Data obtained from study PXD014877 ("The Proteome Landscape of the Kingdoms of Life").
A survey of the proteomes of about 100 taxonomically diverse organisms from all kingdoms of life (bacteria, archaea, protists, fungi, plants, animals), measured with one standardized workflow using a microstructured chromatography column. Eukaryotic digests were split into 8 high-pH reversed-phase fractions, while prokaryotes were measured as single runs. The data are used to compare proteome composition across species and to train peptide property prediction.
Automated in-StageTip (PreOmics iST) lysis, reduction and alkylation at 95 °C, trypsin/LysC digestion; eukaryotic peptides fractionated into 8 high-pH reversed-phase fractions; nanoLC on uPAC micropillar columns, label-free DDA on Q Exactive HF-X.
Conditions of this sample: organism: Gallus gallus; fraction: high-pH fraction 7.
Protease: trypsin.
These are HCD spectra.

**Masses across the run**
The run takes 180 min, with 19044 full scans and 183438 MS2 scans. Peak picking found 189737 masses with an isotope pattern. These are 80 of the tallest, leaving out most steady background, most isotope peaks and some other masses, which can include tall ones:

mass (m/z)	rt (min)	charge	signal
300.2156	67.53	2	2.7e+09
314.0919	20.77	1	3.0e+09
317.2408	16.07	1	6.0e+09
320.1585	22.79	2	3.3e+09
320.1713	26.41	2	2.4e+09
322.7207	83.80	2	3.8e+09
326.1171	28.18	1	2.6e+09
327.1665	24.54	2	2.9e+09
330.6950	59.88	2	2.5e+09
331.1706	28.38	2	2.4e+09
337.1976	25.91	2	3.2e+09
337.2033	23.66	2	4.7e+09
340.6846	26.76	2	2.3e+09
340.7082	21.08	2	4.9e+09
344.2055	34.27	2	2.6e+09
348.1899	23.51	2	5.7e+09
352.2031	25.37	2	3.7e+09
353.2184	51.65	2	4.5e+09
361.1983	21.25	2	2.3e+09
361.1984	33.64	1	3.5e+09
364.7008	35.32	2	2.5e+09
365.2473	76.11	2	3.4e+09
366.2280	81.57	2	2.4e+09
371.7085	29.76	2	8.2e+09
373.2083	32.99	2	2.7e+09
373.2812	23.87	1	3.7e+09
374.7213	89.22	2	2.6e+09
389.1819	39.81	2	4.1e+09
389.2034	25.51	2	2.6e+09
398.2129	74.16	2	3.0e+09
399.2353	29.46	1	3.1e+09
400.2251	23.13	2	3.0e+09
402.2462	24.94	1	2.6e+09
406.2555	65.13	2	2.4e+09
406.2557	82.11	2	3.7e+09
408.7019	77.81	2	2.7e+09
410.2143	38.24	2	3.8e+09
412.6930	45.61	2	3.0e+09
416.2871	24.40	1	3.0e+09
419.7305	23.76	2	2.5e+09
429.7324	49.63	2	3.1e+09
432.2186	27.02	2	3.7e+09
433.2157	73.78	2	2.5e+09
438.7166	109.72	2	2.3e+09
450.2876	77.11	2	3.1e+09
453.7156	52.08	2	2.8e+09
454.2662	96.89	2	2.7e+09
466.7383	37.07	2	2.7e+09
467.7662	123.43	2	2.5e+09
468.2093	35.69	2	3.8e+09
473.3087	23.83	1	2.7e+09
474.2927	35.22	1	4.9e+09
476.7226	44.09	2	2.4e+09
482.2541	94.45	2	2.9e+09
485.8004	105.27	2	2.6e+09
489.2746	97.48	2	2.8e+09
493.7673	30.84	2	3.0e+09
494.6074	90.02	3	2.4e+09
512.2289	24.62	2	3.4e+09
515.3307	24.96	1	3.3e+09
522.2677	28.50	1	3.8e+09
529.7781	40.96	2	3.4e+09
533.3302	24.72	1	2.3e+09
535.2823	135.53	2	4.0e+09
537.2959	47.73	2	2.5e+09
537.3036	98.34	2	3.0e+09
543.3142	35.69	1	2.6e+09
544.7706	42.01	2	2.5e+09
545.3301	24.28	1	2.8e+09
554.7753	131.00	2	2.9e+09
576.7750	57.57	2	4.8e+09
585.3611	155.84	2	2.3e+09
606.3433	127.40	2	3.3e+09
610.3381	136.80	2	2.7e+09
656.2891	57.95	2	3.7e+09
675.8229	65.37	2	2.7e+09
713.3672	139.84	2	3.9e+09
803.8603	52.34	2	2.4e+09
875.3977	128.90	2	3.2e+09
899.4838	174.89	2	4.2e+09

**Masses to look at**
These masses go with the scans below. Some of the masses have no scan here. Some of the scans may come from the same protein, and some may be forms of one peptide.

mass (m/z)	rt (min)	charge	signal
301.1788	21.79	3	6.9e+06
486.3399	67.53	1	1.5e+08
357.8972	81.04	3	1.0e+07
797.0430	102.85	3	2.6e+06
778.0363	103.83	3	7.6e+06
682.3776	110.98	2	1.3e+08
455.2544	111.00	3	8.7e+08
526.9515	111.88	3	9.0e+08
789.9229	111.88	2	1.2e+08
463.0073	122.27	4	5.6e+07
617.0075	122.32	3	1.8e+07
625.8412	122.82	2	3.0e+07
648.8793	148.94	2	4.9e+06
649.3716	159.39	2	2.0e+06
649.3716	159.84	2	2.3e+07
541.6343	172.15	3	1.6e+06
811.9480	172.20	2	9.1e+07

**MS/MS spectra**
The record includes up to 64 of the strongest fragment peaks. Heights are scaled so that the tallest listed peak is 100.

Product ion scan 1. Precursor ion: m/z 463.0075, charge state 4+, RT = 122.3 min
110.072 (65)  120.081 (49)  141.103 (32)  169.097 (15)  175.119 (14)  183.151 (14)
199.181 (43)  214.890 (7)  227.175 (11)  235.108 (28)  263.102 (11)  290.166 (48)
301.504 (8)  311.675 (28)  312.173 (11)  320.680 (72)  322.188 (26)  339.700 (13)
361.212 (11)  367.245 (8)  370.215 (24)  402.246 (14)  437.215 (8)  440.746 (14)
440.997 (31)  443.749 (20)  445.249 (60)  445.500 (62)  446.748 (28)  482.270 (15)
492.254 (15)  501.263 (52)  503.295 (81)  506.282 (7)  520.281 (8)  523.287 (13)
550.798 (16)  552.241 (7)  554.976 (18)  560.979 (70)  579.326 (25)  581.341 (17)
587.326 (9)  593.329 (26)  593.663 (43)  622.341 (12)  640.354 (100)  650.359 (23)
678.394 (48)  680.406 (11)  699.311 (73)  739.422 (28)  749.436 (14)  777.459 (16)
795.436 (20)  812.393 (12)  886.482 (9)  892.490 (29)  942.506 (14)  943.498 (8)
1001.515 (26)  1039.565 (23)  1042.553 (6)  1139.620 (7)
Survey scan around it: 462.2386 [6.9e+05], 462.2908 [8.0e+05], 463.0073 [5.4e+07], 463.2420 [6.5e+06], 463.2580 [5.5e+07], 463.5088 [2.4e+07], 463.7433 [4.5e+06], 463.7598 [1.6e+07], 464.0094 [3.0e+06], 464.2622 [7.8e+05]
Peak annotations: y1+ (175.119) | y3+ (402.246) | y4+ (503.295) | y5+ (640.354) | y5++ (320.680) | y6+ (739.422) | y6++ (370.215) | y7++ (443.749) | y8+ (1001.515) | y8++ (501.263) | y9++ (550.798) | y13+++ (523.287) | y14+++ (560.979) | y15+++ (593.329) | y15++++ (445.249) | b2+ (169.097) | b6+ (650.359) | b7+ (749.436) | b9++ (482.270) | y5-H2O+ (622.341) | y5-H2O++ (311.675) | y6-H2O++ (361.212) | y8-H2O++ (492.254) | a2+ (141.103) | internal-N[+0.9840]F-CO (235.108) | internal-N[+0.9840]F (263.102) | internal-PIR (367.245) | internal-PIRPD (579.326) | internal-PIRPDV (678.394) | Imm-H (110.072) | Imm-F (120.081) | y15++++ M+1 (445.500) | y15+++ M+1 (593.663)
Matches: {"APIRPDVVN[+0.9840]FVHTNLR": "secure, 99%"}
Source protein: Ribosomal protein L4 (RPL4, A0A8V0Z4U8)

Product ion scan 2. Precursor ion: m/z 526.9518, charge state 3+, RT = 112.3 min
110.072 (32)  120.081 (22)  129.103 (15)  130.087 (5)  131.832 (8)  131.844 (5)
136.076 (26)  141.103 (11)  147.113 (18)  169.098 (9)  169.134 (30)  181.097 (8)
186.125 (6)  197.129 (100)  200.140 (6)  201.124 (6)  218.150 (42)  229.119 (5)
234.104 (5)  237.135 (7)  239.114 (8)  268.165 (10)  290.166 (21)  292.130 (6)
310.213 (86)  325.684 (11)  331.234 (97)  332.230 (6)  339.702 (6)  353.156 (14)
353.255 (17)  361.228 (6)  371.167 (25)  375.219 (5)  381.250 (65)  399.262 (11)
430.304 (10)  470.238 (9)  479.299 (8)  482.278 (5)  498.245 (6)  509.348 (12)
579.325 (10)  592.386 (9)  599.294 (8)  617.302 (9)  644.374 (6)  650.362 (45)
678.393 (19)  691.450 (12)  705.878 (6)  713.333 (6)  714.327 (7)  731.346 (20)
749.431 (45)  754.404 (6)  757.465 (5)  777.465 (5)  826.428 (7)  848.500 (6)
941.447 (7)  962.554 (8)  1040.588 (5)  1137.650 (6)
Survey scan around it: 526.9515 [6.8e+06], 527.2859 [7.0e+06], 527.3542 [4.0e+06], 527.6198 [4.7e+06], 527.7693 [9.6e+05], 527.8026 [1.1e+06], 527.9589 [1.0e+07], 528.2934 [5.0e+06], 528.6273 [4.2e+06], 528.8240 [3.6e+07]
Relative to scan 1, this peptide measures about 270.17 Da lighter. The peaks in common include scan 1's b2+, b6+ and b7+. Moved by the same mass: that scan's y8+ to 731.346 (y6+ here).
Peak annotations: y3+ (371.167) | y4+ (470.238) | y5+ (617.302) | y6+ (731.346) | y12++ (705.878) | y13++ (754.404) | b2+ (169.098) | b6+ (650.362) | b6++ (325.684) | b7+ (749.431) | b7++ (375.219) | b8+ (848.500) | y3-H2O+ (353.156) | y5-H2O+ (599.294) | y6-H2O+ (713.333) | y6-NH3+ (714.327) | a2+ (141.103) | internal-NFVH (498.245) | internal-PIRPD (579.325) | internal-PIRPDV (678.393) | Imm-H (110.072) | Imm-F (120.081)
Matches: {"APIRPDVVNFVHTN": "secure, 99%"}
Source protein: Ribosomal protein L4 (RPL4, A0A8V0Z4U8)

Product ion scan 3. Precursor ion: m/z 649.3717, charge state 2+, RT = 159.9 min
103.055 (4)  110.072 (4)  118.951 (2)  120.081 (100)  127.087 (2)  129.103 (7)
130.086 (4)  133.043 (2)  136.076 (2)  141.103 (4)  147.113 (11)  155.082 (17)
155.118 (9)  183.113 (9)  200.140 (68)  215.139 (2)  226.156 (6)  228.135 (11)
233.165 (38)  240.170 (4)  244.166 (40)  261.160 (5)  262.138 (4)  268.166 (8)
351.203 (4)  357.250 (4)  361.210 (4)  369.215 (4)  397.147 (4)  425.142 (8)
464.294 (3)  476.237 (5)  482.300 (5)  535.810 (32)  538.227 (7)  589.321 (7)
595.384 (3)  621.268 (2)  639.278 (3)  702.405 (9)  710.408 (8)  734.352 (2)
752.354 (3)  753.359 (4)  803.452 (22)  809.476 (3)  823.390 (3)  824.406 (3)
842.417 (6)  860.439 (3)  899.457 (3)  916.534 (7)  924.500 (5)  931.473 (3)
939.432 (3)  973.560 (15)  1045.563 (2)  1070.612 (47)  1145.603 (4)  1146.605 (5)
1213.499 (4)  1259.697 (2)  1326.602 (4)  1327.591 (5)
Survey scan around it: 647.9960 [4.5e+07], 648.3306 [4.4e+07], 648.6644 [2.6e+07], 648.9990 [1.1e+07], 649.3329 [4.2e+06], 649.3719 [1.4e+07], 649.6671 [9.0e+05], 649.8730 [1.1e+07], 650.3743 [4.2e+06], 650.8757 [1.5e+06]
Peak annotations: y1+ (147.113) | y2+ (262.138) | y3+ (361.210) | y4+ (476.237) | y5+ (589.321) | y6+ (702.405) | y7+ (803.452) | y8+ (916.534) | y9+ (973.560) | y10+ (1070.612) | y10++ (535.810) | b2+ (228.135) | y1-H2O+ (129.103) | y1-NH3+ (130.086) | a2+ (200.140) | internal-IPG (268.166) | internal-PGIT (369.215) | internal-PGITL (482.300) | internal-PGITLL (595.384)
Matches: {"NIPGITLLDVN[+0.9840]K": "probable, 95%"}
Source protein: Ribosomal protein L4 (RPL4, A0A8V0Z4U8)

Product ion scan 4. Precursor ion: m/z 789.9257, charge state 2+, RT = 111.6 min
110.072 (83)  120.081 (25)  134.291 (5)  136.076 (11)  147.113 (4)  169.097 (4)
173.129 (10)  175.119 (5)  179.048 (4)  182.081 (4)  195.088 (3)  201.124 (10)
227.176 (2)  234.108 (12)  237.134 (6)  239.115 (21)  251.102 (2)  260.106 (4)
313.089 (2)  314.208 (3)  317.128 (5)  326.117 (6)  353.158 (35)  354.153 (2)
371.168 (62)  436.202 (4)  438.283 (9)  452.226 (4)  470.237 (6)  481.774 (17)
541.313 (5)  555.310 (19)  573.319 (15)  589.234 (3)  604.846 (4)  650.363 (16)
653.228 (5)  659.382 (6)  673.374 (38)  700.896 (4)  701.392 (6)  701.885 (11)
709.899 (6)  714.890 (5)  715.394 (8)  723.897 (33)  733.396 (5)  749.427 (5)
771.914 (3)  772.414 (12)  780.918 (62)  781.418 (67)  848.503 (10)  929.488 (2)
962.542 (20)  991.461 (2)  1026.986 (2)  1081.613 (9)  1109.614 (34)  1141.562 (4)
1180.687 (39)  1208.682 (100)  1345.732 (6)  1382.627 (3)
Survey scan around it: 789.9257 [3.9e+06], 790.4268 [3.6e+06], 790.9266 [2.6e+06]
The same neutral mass as scan 2, at another charge. Shared peaks include scan 2's b2+, b6+, b7+, b8+, y3+ and y4+.
Peak annotations: y2+ (234.108) | y3+ (371.168) | y4+ (470.237) | y8+ (929.488) | y10+ (1141.562) | b2+ (169.097) | b4+ (438.283) | b6+ (650.363) | b7+ (749.427) | b8+ (848.503) | b9+ (962.542) | b9++ (481.774) | b10+ (1109.614) | b10++ (555.310) | b11+ (1208.682) | b11++ (604.846) | b12+ (1345.732) | b12++ (673.374) | b13++ (723.897) | y3-H2O+ (353.158) | y4-H2O+ (452.226) | b13-H2O++ (714.890) | a10+ (1081.613) | a11+ (1180.687) | parent-H2O++ (780.918) | parent-NH3++ (781.418) | internal-VH (237.134) | internal-HT (239.115) | Imm-H (110.072) | Imm-F (120.081) | b13-H2O++ M+1 (715.394)
Matches: {"APIRPDVVNFVHTN": "secure, 99%"}
Source protein: Ribosomal protein L4 (RPL4, A0A8V0Z4U8)

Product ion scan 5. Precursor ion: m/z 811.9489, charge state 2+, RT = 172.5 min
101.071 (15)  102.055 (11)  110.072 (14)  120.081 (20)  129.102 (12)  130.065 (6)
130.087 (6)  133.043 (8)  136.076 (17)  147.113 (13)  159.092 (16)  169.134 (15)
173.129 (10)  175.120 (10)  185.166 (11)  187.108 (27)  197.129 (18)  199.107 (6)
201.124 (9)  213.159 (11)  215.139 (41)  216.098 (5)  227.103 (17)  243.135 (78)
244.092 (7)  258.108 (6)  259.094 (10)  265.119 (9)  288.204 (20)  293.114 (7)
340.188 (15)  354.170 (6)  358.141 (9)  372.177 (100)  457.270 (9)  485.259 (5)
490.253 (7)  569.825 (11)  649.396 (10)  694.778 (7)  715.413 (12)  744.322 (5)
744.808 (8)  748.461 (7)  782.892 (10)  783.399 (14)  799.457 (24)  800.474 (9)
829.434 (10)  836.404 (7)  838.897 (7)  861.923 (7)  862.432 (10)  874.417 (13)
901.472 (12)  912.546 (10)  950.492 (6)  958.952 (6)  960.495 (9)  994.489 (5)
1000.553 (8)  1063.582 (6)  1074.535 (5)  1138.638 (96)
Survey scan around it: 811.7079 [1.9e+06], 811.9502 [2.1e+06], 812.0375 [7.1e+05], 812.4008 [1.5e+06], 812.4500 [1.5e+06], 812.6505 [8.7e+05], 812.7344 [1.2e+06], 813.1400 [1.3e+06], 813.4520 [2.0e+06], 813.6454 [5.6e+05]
Peak annotations: y1+ (147.113) | y4+ (490.253) | y7+ (799.457) | y8+ (912.546) | y10+ (1138.638) | y10++ (569.825) | b2+ (243.135) | b3+ (372.177) | b4+ (485.259) | y1-H2O+ (129.102) | y1-NH3+ (130.087) | b3-H2O+ (354.170) | a2+ (215.139) | a4+ (457.270) | internal-LV-CO (185.166) | internal-PE-CO (199.107) | internal-LV (213.159) | internal-PE (227.103) | internal-EE (259.094) | internal-EIP (340.188) | internal-PELPLV (649.396) | Imm-E (102.055)
Matches: {"IEEIPELPLVVEDK": "secure, 99%"}
Source protein: Ribosomal protein L4 (RPL4, A0A8V0Z4U8)

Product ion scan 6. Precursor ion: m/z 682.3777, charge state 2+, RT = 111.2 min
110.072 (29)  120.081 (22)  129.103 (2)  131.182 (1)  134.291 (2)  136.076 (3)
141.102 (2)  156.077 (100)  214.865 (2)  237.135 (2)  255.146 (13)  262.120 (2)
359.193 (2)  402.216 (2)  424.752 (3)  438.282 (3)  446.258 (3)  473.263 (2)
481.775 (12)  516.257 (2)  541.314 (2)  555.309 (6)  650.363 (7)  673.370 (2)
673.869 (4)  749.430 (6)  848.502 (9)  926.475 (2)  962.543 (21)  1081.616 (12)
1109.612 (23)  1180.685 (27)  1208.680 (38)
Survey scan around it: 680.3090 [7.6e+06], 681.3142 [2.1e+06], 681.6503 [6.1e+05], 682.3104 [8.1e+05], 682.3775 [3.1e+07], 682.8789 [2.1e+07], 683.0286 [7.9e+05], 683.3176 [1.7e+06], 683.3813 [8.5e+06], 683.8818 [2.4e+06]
Against scan 2, this peptide measures about 215.09 Da lighter. The peaks in common include scan 2's b6+, b7+ and b8+. Shifted by that mass: that scan's y3+ to 156.077 (y1+ here), y4+ to 255.146 (y2+ here), y5+ to 402.216 (y3+ here), y6+ to 516.257 (y4+ here).
Peak annotations: y1+ (156.077) | y2+ (255.146) | y3+ (402.216) | y4+ (516.257) | y8+ (926.475) | b4+ (438.282) | b6+ (650.363) | b7+ (749.430) | b8+ (848.502) | b8++ (424.752) | b9+ (962.543) | b9++ (481.775) | b10+ (1109.612) | b10++ (555.309) | b11+ (1208.680) | y2-H2O+ (237.135) | b9-NH3++ (473.263) | a2+ (141.102) | a10+ (1081.616) | a11+ (1180.685) | parent-H2O++ (673.370) | parent-NH3++ (673.869) | internal-NF (262.120) | Imm-H (110.072) | Imm-F (120.081)
Matches: {"APIRPDVVNFVH": "secure, 99%"}
Source protein: Ribosomal protein L4 (RPL4, A0A8V0Z4U8)

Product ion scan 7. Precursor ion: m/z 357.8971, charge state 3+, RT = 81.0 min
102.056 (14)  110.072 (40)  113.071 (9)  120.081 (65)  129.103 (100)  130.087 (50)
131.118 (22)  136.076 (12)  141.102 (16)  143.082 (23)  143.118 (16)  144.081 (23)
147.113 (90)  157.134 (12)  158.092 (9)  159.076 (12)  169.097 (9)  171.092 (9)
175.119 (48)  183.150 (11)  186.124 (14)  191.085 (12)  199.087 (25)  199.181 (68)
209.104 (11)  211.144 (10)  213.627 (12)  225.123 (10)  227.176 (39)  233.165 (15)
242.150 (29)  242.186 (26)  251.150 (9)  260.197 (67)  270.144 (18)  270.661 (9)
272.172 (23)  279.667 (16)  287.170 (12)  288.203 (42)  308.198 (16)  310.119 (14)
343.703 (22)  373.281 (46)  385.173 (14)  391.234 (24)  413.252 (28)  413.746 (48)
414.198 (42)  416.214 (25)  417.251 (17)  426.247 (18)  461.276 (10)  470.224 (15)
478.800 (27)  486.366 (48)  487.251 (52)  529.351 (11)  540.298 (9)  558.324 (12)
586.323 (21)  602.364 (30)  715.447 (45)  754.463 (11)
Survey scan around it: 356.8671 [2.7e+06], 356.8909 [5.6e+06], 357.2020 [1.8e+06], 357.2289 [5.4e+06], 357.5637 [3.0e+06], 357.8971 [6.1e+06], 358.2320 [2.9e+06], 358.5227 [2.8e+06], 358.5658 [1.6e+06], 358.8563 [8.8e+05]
Peak annotations: y1+ (147.113) | y2+ (260.197) | y3+ (373.281) | y4+ (486.366) | b2+ (287.170) | b3+ (416.214) | b4+ (487.251) | b5+ (586.323) | y1-H2O+ (129.103) | y1-NH3+ (130.087) | y2-H2O+ (242.186) | b2-NH3+ (270.144) | b4-NH3+ (470.224) | a5+ (558.324) | Imm-E (102.056)
Matches: {"TK[+57.0215]EAVLLLK": "favoured, 70%", "[+57.0215]-TKEAVLLLK": "outside chance, 15%"}
Positional isomers that this scan does not fully resolve.
Source protein: Ribosomal protein L4 (RPL4, A0A8V0Z4U8)

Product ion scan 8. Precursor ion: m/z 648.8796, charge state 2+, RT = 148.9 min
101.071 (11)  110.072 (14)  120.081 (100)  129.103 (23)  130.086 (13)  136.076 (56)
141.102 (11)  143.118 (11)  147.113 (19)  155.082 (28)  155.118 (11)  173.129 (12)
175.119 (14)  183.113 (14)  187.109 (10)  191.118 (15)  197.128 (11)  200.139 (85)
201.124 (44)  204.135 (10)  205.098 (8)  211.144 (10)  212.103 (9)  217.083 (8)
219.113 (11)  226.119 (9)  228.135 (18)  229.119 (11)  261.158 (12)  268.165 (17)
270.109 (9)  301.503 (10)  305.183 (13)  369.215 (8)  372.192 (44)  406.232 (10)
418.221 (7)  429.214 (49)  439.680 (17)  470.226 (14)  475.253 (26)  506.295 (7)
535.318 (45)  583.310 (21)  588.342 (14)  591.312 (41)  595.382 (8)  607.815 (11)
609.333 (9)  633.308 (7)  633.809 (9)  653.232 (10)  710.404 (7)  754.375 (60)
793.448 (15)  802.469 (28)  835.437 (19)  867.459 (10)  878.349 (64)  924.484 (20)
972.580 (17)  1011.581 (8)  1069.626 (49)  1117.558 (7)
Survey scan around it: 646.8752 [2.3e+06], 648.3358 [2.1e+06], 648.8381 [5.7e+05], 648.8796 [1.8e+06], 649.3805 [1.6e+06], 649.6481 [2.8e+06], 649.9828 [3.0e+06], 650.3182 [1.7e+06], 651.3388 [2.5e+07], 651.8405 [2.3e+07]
Against scan 3, this peptide measures about 0.98 Da lighter. Shared peaks include that scan's b2+ and y1+. Shifted by that mass: that scan's y2+ to 261.158, y4+ to 475.253, y5+ to 588.342, y7+ to 802.469, y9+ to 972.580.
Peak annotations: y1+ (147.113) | y2+ (261.158) | y4+ (475.253) | y5+ (588.342) | y7+ (802.469) | y9+ (972.580) | y10+ (1069.626) | y10++ (535.318) | b2+ (228.135) | y1-H2O+ (129.103) | y1-NH3+ (130.086) | a2+ (200.139) | internal-IPG (268.165) | internal-PGIT (369.215) | internal-PGITLL (595.382)
Matches: {"NIPGITLLDVNK": "secure, 99%"}
Source protein: Ribosomal protein L4 (RPL4, A0A8V0Z4U8)

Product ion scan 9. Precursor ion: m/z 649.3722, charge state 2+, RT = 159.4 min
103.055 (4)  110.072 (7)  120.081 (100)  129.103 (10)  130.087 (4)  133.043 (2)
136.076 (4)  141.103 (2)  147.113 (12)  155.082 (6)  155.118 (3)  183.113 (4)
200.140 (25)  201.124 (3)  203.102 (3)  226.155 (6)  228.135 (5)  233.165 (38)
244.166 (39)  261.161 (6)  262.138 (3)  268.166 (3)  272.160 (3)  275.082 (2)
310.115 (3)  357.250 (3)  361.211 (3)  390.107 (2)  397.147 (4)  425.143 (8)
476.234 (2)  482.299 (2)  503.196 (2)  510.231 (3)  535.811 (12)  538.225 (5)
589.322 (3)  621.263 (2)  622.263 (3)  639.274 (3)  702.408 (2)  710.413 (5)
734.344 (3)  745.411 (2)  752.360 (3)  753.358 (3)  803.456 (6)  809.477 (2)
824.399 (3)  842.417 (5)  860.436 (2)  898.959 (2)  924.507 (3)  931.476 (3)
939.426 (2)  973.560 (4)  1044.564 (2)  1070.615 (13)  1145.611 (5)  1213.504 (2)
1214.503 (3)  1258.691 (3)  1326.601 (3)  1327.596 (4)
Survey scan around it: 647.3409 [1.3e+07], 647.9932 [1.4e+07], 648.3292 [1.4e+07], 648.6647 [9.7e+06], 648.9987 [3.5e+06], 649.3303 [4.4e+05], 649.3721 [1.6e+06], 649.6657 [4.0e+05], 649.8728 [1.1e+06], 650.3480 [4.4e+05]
Same precursor as scan 3. Shared peaks include scan 3's y3+, y4+, y5+, y6+, y7+, y9+, y10+ and y10++.
Peak annotations: y1+ (147.113) | y2+ (262.138) | y3+ (361.211) | y4+ (476.234) | y5+ (589.322) | y6+ (702.408) | y7+ (803.456) | y9+ (973.560) | y10+ (1070.615) | y10++ (535.811) | b2+ (228.135) | y1-H2O+ (129.103) | y1-NH3+ (130.087) | a2+ (200.140) | internal-IPG (268.166) | internal-GIT (272.160) | internal-PGITL (482.299)
Matches: {"NIPGITLLDVN[+0.9840]K": "secure, 98%"}
Source protein: Ribosomal protein L4 (RPL4, A0A8V0Z4U8)

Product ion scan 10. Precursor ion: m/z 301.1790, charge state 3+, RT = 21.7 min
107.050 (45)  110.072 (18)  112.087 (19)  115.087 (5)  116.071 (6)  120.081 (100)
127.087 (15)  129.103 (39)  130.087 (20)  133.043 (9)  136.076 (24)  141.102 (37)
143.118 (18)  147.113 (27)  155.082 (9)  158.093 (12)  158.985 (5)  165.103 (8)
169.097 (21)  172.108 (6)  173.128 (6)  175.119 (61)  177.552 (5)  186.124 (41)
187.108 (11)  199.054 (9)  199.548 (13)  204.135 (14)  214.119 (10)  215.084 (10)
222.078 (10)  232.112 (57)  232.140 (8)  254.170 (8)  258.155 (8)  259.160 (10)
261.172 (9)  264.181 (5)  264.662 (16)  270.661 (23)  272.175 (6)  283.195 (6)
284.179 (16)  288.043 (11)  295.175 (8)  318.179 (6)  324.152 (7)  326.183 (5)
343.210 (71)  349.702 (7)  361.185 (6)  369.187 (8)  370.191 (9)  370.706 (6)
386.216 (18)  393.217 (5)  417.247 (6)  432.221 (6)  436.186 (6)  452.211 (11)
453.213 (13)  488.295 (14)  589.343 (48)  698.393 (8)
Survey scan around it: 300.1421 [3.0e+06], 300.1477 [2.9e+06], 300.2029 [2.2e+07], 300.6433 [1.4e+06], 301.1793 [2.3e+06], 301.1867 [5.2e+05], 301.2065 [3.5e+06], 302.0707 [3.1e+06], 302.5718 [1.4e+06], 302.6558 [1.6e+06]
Peak annotations: y1+ (175.119) | y3+ (488.295) | y4+ (589.343) | y4++ (295.175) | b2+ (214.119) | y1-NH3+ (158.093) | y2-NH3+ (343.210) | y2-NH3++ (172.108) | y6-NH3++ (393.217) | a2+ (186.124) | Imm-R-NH3 (112.087)
Matches: {"VNVTQK[+57.0215]R": "uncertain, 55%"}
Source protein: Ribosomal protein L4 (RPL4, A0A8V0Z4U8), if the peptide is right

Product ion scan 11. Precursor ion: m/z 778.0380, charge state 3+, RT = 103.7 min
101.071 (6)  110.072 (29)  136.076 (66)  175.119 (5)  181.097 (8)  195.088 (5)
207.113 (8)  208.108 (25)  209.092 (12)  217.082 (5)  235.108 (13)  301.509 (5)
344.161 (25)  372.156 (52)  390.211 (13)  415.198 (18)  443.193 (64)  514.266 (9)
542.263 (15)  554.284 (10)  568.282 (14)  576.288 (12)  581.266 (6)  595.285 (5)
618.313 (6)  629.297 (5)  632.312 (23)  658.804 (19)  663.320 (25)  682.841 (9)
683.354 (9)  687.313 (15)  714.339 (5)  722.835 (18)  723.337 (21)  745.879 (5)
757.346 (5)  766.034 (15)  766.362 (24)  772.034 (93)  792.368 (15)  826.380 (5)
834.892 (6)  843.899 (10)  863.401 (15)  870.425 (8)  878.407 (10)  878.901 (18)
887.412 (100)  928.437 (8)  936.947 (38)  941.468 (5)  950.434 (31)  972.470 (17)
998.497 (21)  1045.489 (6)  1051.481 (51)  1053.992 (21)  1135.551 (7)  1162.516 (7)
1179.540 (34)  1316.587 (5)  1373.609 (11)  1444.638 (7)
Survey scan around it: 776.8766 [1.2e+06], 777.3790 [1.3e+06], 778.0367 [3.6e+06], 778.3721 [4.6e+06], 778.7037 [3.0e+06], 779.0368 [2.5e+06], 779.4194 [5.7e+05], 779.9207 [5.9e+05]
Peak annotations: y1+ (175.119) | y4+ (390.211) | y5+ (576.288) | y6+ (663.320) | y7+ (792.368) | y8+ (863.401) | y9+ (950.434) | y10+ (1051.481) | y11+ (1179.540) | y12+ (1316.587) | y12++ (658.804) | y13+ (1373.609) | y13++ (687.313) | y14+ (1444.638) | y14++ (722.835) | y16++ (843.899) | y17++ (887.412) | y18++ (936.947) | y19++ (972.470) | y20++ (1053.992) | b17++ (878.901) | y11-NH3+ (1162.516) | y11-H2O++ (581.266) | y16-H2O++ (834.892) | y17-H2O++ (878.407) | y18-NH3++ (928.437) | y20-NH3++ (1045.489) | b2-H2O+ (208.108) | b2-NH3+ (209.092) | b3-NH3+ (372.156) | b4-NH3+ (443.193) | b5-NH3+ (542.263) | b6-NH3+ (629.297) | b7-H2O+ (757.346) | b8-H2O+ (870.425) | b9-H2O+ (941.468) | b10-H2O+ (998.497) | b11-H2O+ (1135.551) | b11-H2O++ (568.282) | b12-H2O++ (632.312) | b13-H2O++ (682.841) | b16-H2O++ (826.380) | a1+ (101.071) | parent-H2O+++ (772.034) | internal-GH (195.088) | internal-YA-CO (207.113) | internal-SE (217.082) | internal-YA (235.108) | Imm-H (110.072) | Imm-Y (136.076) | y14++ M+1 (723.337)
Matches: {"QPYAVSELAGHQTSAESWGTGR": "secure, 99%"}
Source protein: Ribosomal protein L4 (RPL4, A0A8V0Z4U8)

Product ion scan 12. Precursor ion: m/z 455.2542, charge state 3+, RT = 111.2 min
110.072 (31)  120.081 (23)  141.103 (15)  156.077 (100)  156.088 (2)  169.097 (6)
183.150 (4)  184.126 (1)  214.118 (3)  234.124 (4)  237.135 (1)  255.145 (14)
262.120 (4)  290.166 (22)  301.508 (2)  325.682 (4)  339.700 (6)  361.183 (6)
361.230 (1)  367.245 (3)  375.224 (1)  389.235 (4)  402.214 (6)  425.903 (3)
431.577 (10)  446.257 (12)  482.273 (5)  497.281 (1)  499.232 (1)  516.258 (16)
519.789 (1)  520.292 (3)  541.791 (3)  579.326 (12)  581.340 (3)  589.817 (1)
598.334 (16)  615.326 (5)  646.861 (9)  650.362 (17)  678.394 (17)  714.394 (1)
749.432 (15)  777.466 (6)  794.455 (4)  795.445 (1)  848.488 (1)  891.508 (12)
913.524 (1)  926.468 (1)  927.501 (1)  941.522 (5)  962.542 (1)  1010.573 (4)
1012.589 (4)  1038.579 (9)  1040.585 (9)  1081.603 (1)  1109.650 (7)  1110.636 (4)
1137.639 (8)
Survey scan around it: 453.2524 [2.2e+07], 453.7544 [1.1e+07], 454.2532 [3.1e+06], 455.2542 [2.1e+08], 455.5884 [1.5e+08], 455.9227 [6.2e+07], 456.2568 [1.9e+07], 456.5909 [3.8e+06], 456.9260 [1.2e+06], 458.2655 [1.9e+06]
The same neutral mass as scan 6, at another charge and at about the same time. Recurring here: that scan's b6+, b7+, b9+, y1+, y2+, y3+, y4+ and y8+.
Peak annotations: y1+ (156.077) | y2+ (255.145) | y3+ (402.214) | y4+ (516.258) | y5+ (615.326) | y6+ (714.394) | y8+ (926.468) | y9++ (541.791) | y10++ (598.334) | y11++ (646.861) | y11+++ (431.577) | b2+ (169.097) | b6+ (650.362) | b6++ (325.682) | b7+ (749.432) | b7++ (375.224) | b9+ (962.542) | y2-H2O+ (237.135) | y4-NH3+ (499.232) | y10-NH3++ (589.817) | a2+ (141.103) | internal-VN (214.118) | internal-NF-CO (234.124) | internal-NF (262.120) | internal-PIR (367.245) | internal-IRPD (482.273) | internal-PIRPD (579.326) | internal-PIRPDV (678.394) | Imm-H (110.072) | Imm-F (120.081)
Matches: {"APIRPDVVNFVH": "secure, 99%"}
Source protein: Ribosomal protein L4 (RPL4, A0A8V0Z4U8)

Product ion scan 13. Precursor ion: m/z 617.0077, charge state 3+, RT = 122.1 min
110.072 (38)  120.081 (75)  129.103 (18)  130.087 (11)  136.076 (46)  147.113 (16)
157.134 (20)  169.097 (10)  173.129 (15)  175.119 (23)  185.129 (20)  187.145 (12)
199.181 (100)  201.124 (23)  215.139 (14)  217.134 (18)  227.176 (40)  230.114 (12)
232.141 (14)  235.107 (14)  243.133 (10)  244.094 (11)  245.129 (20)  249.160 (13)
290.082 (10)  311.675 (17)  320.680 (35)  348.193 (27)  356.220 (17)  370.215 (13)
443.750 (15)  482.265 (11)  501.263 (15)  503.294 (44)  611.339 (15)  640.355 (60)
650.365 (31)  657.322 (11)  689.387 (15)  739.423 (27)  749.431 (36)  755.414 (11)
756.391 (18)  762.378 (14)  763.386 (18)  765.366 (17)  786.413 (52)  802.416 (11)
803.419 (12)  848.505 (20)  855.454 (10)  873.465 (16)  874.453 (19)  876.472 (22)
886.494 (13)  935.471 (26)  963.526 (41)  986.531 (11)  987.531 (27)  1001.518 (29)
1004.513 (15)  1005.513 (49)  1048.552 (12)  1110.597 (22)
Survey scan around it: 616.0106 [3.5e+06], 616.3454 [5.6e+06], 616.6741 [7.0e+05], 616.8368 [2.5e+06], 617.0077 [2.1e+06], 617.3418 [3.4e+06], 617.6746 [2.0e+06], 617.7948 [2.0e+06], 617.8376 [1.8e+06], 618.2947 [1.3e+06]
Same neutral mass as scan 1, at another charge and at about the same time. The peaks in common include scan 1's y4+, y5+, y5++, y6+, y6++, y7++, y8+ and y8++.
Peak annotations: y1+ (175.119) | y4+ (503.294) | y5+ (640.355) | y5++ (320.680) | y6+ (739.423) | y6++ (370.215) | y7+ (886.494) | y7++ (443.750) | y8+ (1001.518) | y8++ (501.263) | b2+ (169.097) | b6+ (650.365) | b7+ (749.431) | b8+ (848.505) | b9+ (963.526) | b9++ (482.265) | b10+ (1110.597) | y5-H2O++ (311.675) | parent-NH3+++ (611.339) | Imm-H (110.072) | Imm-F (120.081)
Matches: {"APIRPDVVN[+0.9840]FVHTNLR": "secure, 99%"}
Source protein: Ribosomal protein L4 (RPL4, A0A8V0Z4U8)

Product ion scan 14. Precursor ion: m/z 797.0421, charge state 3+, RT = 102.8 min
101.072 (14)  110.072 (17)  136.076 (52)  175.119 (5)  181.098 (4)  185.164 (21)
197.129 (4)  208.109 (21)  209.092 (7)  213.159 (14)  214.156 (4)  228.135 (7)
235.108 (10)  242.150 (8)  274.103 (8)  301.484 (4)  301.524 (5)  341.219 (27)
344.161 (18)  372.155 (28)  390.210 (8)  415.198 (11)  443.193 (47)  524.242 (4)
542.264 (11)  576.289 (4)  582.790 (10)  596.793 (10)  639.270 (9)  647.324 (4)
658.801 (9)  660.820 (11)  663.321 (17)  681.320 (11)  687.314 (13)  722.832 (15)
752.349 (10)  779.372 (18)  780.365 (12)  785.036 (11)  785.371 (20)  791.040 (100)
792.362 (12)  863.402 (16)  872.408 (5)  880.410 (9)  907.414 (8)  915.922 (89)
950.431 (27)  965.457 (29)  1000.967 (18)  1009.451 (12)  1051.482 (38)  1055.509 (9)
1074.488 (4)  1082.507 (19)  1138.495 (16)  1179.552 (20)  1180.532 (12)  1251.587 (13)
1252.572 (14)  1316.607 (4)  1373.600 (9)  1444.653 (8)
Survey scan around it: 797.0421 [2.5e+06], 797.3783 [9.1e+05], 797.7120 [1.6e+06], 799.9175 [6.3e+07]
Against scan 11, this peptide measures about 57.01 Da heavier. Recurring here: that scan's y9+, y10+, y11+, y12+, y12++, y13++, y14+ and y14++. Moved by the same mass, divided by the ion's charge: that scan's b17++ to 907.414, y16++ to 872.408, y17++ to 915.922, y18++ to 965.457, y19++ to 1000.967.
Peak annotations: y1+ (175.119) | y4+ (390.210) | y5+ (576.289) | y6+ (663.321) | y7+ (792.362) | y8+ (863.402) | y9+ (950.431) | y10+ (1051.482) | y11+ (1179.552) | y12+ (1316.607) | y12++ (658.801) | y13++ (687.314) | y14+ (1444.653) | y14++ (722.832) | y15++ (779.372) | y16++ (872.408) | y17++ (915.922) | y18++ (965.457) | y19++ (1000.967) | y20++ (1082.507) | b17++ (907.414) | b2-H2O+ (208.109) | b2-NH3+ (209.092) | b3-NH3+ (372.155) | b4-NH3+ (443.193) | b5-NH3+ (542.264) | b10-H2O+ (1055.509) | b11-H2O++ (596.793) | b12-H2O++ (660.820) | a1+ (101.072) | parent-H2O+++ (791.040) | internal-YA (235.108) | internal-LAG (242.150) | internal-SE[+57.0215] (274.103) | Imm-H (110.072) | Imm-Y (136.076)
Matches: {"QPYAVSE[+57.0215]LAGHQTSAESWGTGR": "probable, 90%"}
Source protein: Ribosomal protein L4 (RPL4, A0A8V0Z4U8)

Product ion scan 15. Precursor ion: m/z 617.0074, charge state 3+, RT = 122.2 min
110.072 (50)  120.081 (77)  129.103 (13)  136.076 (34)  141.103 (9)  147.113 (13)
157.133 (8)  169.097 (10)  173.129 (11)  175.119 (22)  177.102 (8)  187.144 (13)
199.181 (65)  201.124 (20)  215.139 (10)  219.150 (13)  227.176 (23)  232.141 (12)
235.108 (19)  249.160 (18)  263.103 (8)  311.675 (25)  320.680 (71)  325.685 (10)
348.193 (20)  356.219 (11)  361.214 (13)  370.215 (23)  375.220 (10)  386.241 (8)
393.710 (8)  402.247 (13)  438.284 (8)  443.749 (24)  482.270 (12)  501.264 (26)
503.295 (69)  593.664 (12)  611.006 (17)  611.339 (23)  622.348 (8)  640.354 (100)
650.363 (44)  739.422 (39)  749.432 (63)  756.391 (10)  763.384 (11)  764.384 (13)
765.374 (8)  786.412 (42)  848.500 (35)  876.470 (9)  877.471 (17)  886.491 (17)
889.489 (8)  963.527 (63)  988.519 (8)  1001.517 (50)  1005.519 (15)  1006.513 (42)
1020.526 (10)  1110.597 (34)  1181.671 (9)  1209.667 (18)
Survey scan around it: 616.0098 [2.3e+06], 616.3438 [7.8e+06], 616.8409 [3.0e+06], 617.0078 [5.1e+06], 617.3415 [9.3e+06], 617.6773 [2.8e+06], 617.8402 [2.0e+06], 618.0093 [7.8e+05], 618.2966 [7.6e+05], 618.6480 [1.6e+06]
The same neutral mass as scan 1, in a different charge state and at about the same time. Recurring here: scan 1's y4+, y5+, y5++, y6+, y6++, y7++, y8+ and y8++.
Peak annotations: y1+ (175.119) | y3+ (402.247) | y4+ (503.295) | y5+ (640.354) | y5++ (320.680) | y6+ (739.422) | y6++ (370.215) | y7+ (886.491) | y7++ (443.749) | y8+ (1001.517) | y8++ (501.264) | y15++ (889.489) | b2+ (169.097) | b4+ (438.284) | b6+ (650.363) | b6++ (325.685) | b7+ (749.432) | b7++ (375.220) | b8+ (848.500) | b9+ (963.527) | b9++ (482.270) | b10+ (1110.597) | b11+ (1209.667) | y5-H2O+ (622.348) | y5-H2O++ (311.675) | y6-H2O++ (361.214) | a2+ (141.103) | a11+ (1181.671) | parent-H2O+++ (611.006) | parent-NH3+++ (611.339) | internal-N[+0.9840]F-CO (235.108) | internal-N[+0.9840]F (263.103) | Imm-H (110.072) | Imm-F (120.081)
Matches: {"APIRPDVVN[+0.9840]FVHTNLR": "secure, 99%"}
Source protein: Ribosomal protein L4 (RPL4, A0A8V0Z4U8)

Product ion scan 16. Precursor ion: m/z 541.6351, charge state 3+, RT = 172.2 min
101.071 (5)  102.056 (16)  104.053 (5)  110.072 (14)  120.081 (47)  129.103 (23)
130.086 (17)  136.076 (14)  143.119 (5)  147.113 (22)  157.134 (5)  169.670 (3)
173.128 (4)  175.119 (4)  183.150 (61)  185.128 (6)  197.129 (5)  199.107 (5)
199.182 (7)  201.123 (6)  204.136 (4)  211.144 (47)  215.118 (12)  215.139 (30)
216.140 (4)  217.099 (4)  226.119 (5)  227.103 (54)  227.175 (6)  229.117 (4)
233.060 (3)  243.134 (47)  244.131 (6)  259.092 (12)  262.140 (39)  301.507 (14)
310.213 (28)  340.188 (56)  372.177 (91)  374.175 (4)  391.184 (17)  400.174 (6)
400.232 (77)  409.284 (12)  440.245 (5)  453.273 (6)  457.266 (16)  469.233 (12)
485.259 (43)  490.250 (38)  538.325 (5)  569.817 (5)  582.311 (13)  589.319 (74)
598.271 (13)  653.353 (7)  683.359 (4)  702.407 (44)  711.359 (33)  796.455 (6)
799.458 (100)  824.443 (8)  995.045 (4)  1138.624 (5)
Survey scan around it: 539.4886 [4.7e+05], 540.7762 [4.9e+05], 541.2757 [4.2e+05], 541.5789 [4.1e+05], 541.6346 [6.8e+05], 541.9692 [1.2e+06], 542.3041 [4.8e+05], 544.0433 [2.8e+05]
Same neutral mass as scan 5, in a different charge state and at about the same time. Recurring here: scan 5's b2+, b3+, b4+, y1+, y4+, y7+, y10+ and y10++.
Peak annotations: y1+ (147.113) | y2+ (262.140) | y3+ (391.184) | y4+ (490.250) | y5+ (589.319) | y6+ (702.407) | y7+ (799.458) | y7++ (400.232) | y10+ (1138.624) | y10++ (569.817) | b2+ (243.134) | b3+ (372.177) | b4+ (485.259) | b5+ (582.311) | b6+ (711.359) | b7+ (824.443) | y1-H2O+ (129.103) | y1-NH3+ (130.086) | y2-H2O+ (244.131) | a2+ (215.139) | a4+ (457.266) | a6+ (683.359) | internal-IP-CO (183.150) | internal-PE-CO (199.107) | internal-VE-CO (201.123) | internal-IP (211.144) | internal-PE (227.103) | internal-VE (229.117) | internal-EE (259.092) | internal-PLV (310.213) | internal-EIP (340.188) | internal-PLVV (409.284) | internal-IPEL (453.273) | internal-EEIP (469.233) | internal-PLVVE (538.325) | internal-PLVVED (653.353) | Imm-E (102.056) | a2+ M+1 (216.140)
Matches: {"IEEIPELPLVVEDK": "secure, 99%"}
Source protein: Ribosomal protein L4 (RPL4, A0A8V0Z4U8)

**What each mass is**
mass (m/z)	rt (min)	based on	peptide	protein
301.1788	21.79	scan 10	VNVTQK[+57.0215]R (uncertain)	RPL4, if the peptide is right
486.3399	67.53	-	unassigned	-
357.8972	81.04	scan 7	TK[+57.0215]EAVLLLK (site uncertain)	RPL4
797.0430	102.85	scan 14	QPYAVSE[+57.0215]LAGHQTSAESWGTGR	RPL4
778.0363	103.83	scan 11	QPYAVSELAGHQTSAESWGTGR	RPL4
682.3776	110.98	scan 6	APIRPDVVNFVH	RPL4
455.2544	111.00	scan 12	APIRPDVVNFVH	RPL4
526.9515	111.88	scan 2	APIRPDVVNFVHTN	RPL4
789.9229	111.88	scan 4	APIRPDVVNFVHTN	RPL4
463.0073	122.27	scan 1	APIRPDVVN[+0.9840]FVHTNLR	RPL4
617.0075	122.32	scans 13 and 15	APIRPDVVN[+0.9840]FVHTNLR	RPL4
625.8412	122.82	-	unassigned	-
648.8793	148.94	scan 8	NIPGITLLDVNK	RPL4
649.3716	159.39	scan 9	NIPGITLLDVN[+0.9840]K	RPL4
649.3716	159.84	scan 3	NIPGITLLDVN[+0.9840]K	RPL4
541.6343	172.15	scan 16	IEEIPELPLVVEDK	RPL4
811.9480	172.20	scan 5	IEEIPELPLVVEDK	RPL4

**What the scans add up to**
- Scans 1, 2, 3, 4, 5, 6, 7, 8, 9, 11, 12, 13, 14, 15 and 16: 7 peptides of Ribosomal protein L4 (RPL4, A0A8V0Z4U8). These scans cover residues 31-46, 51-72, 145-158, 165-173 and 224-235 of its 422 residues. Scan 10 may belong here too.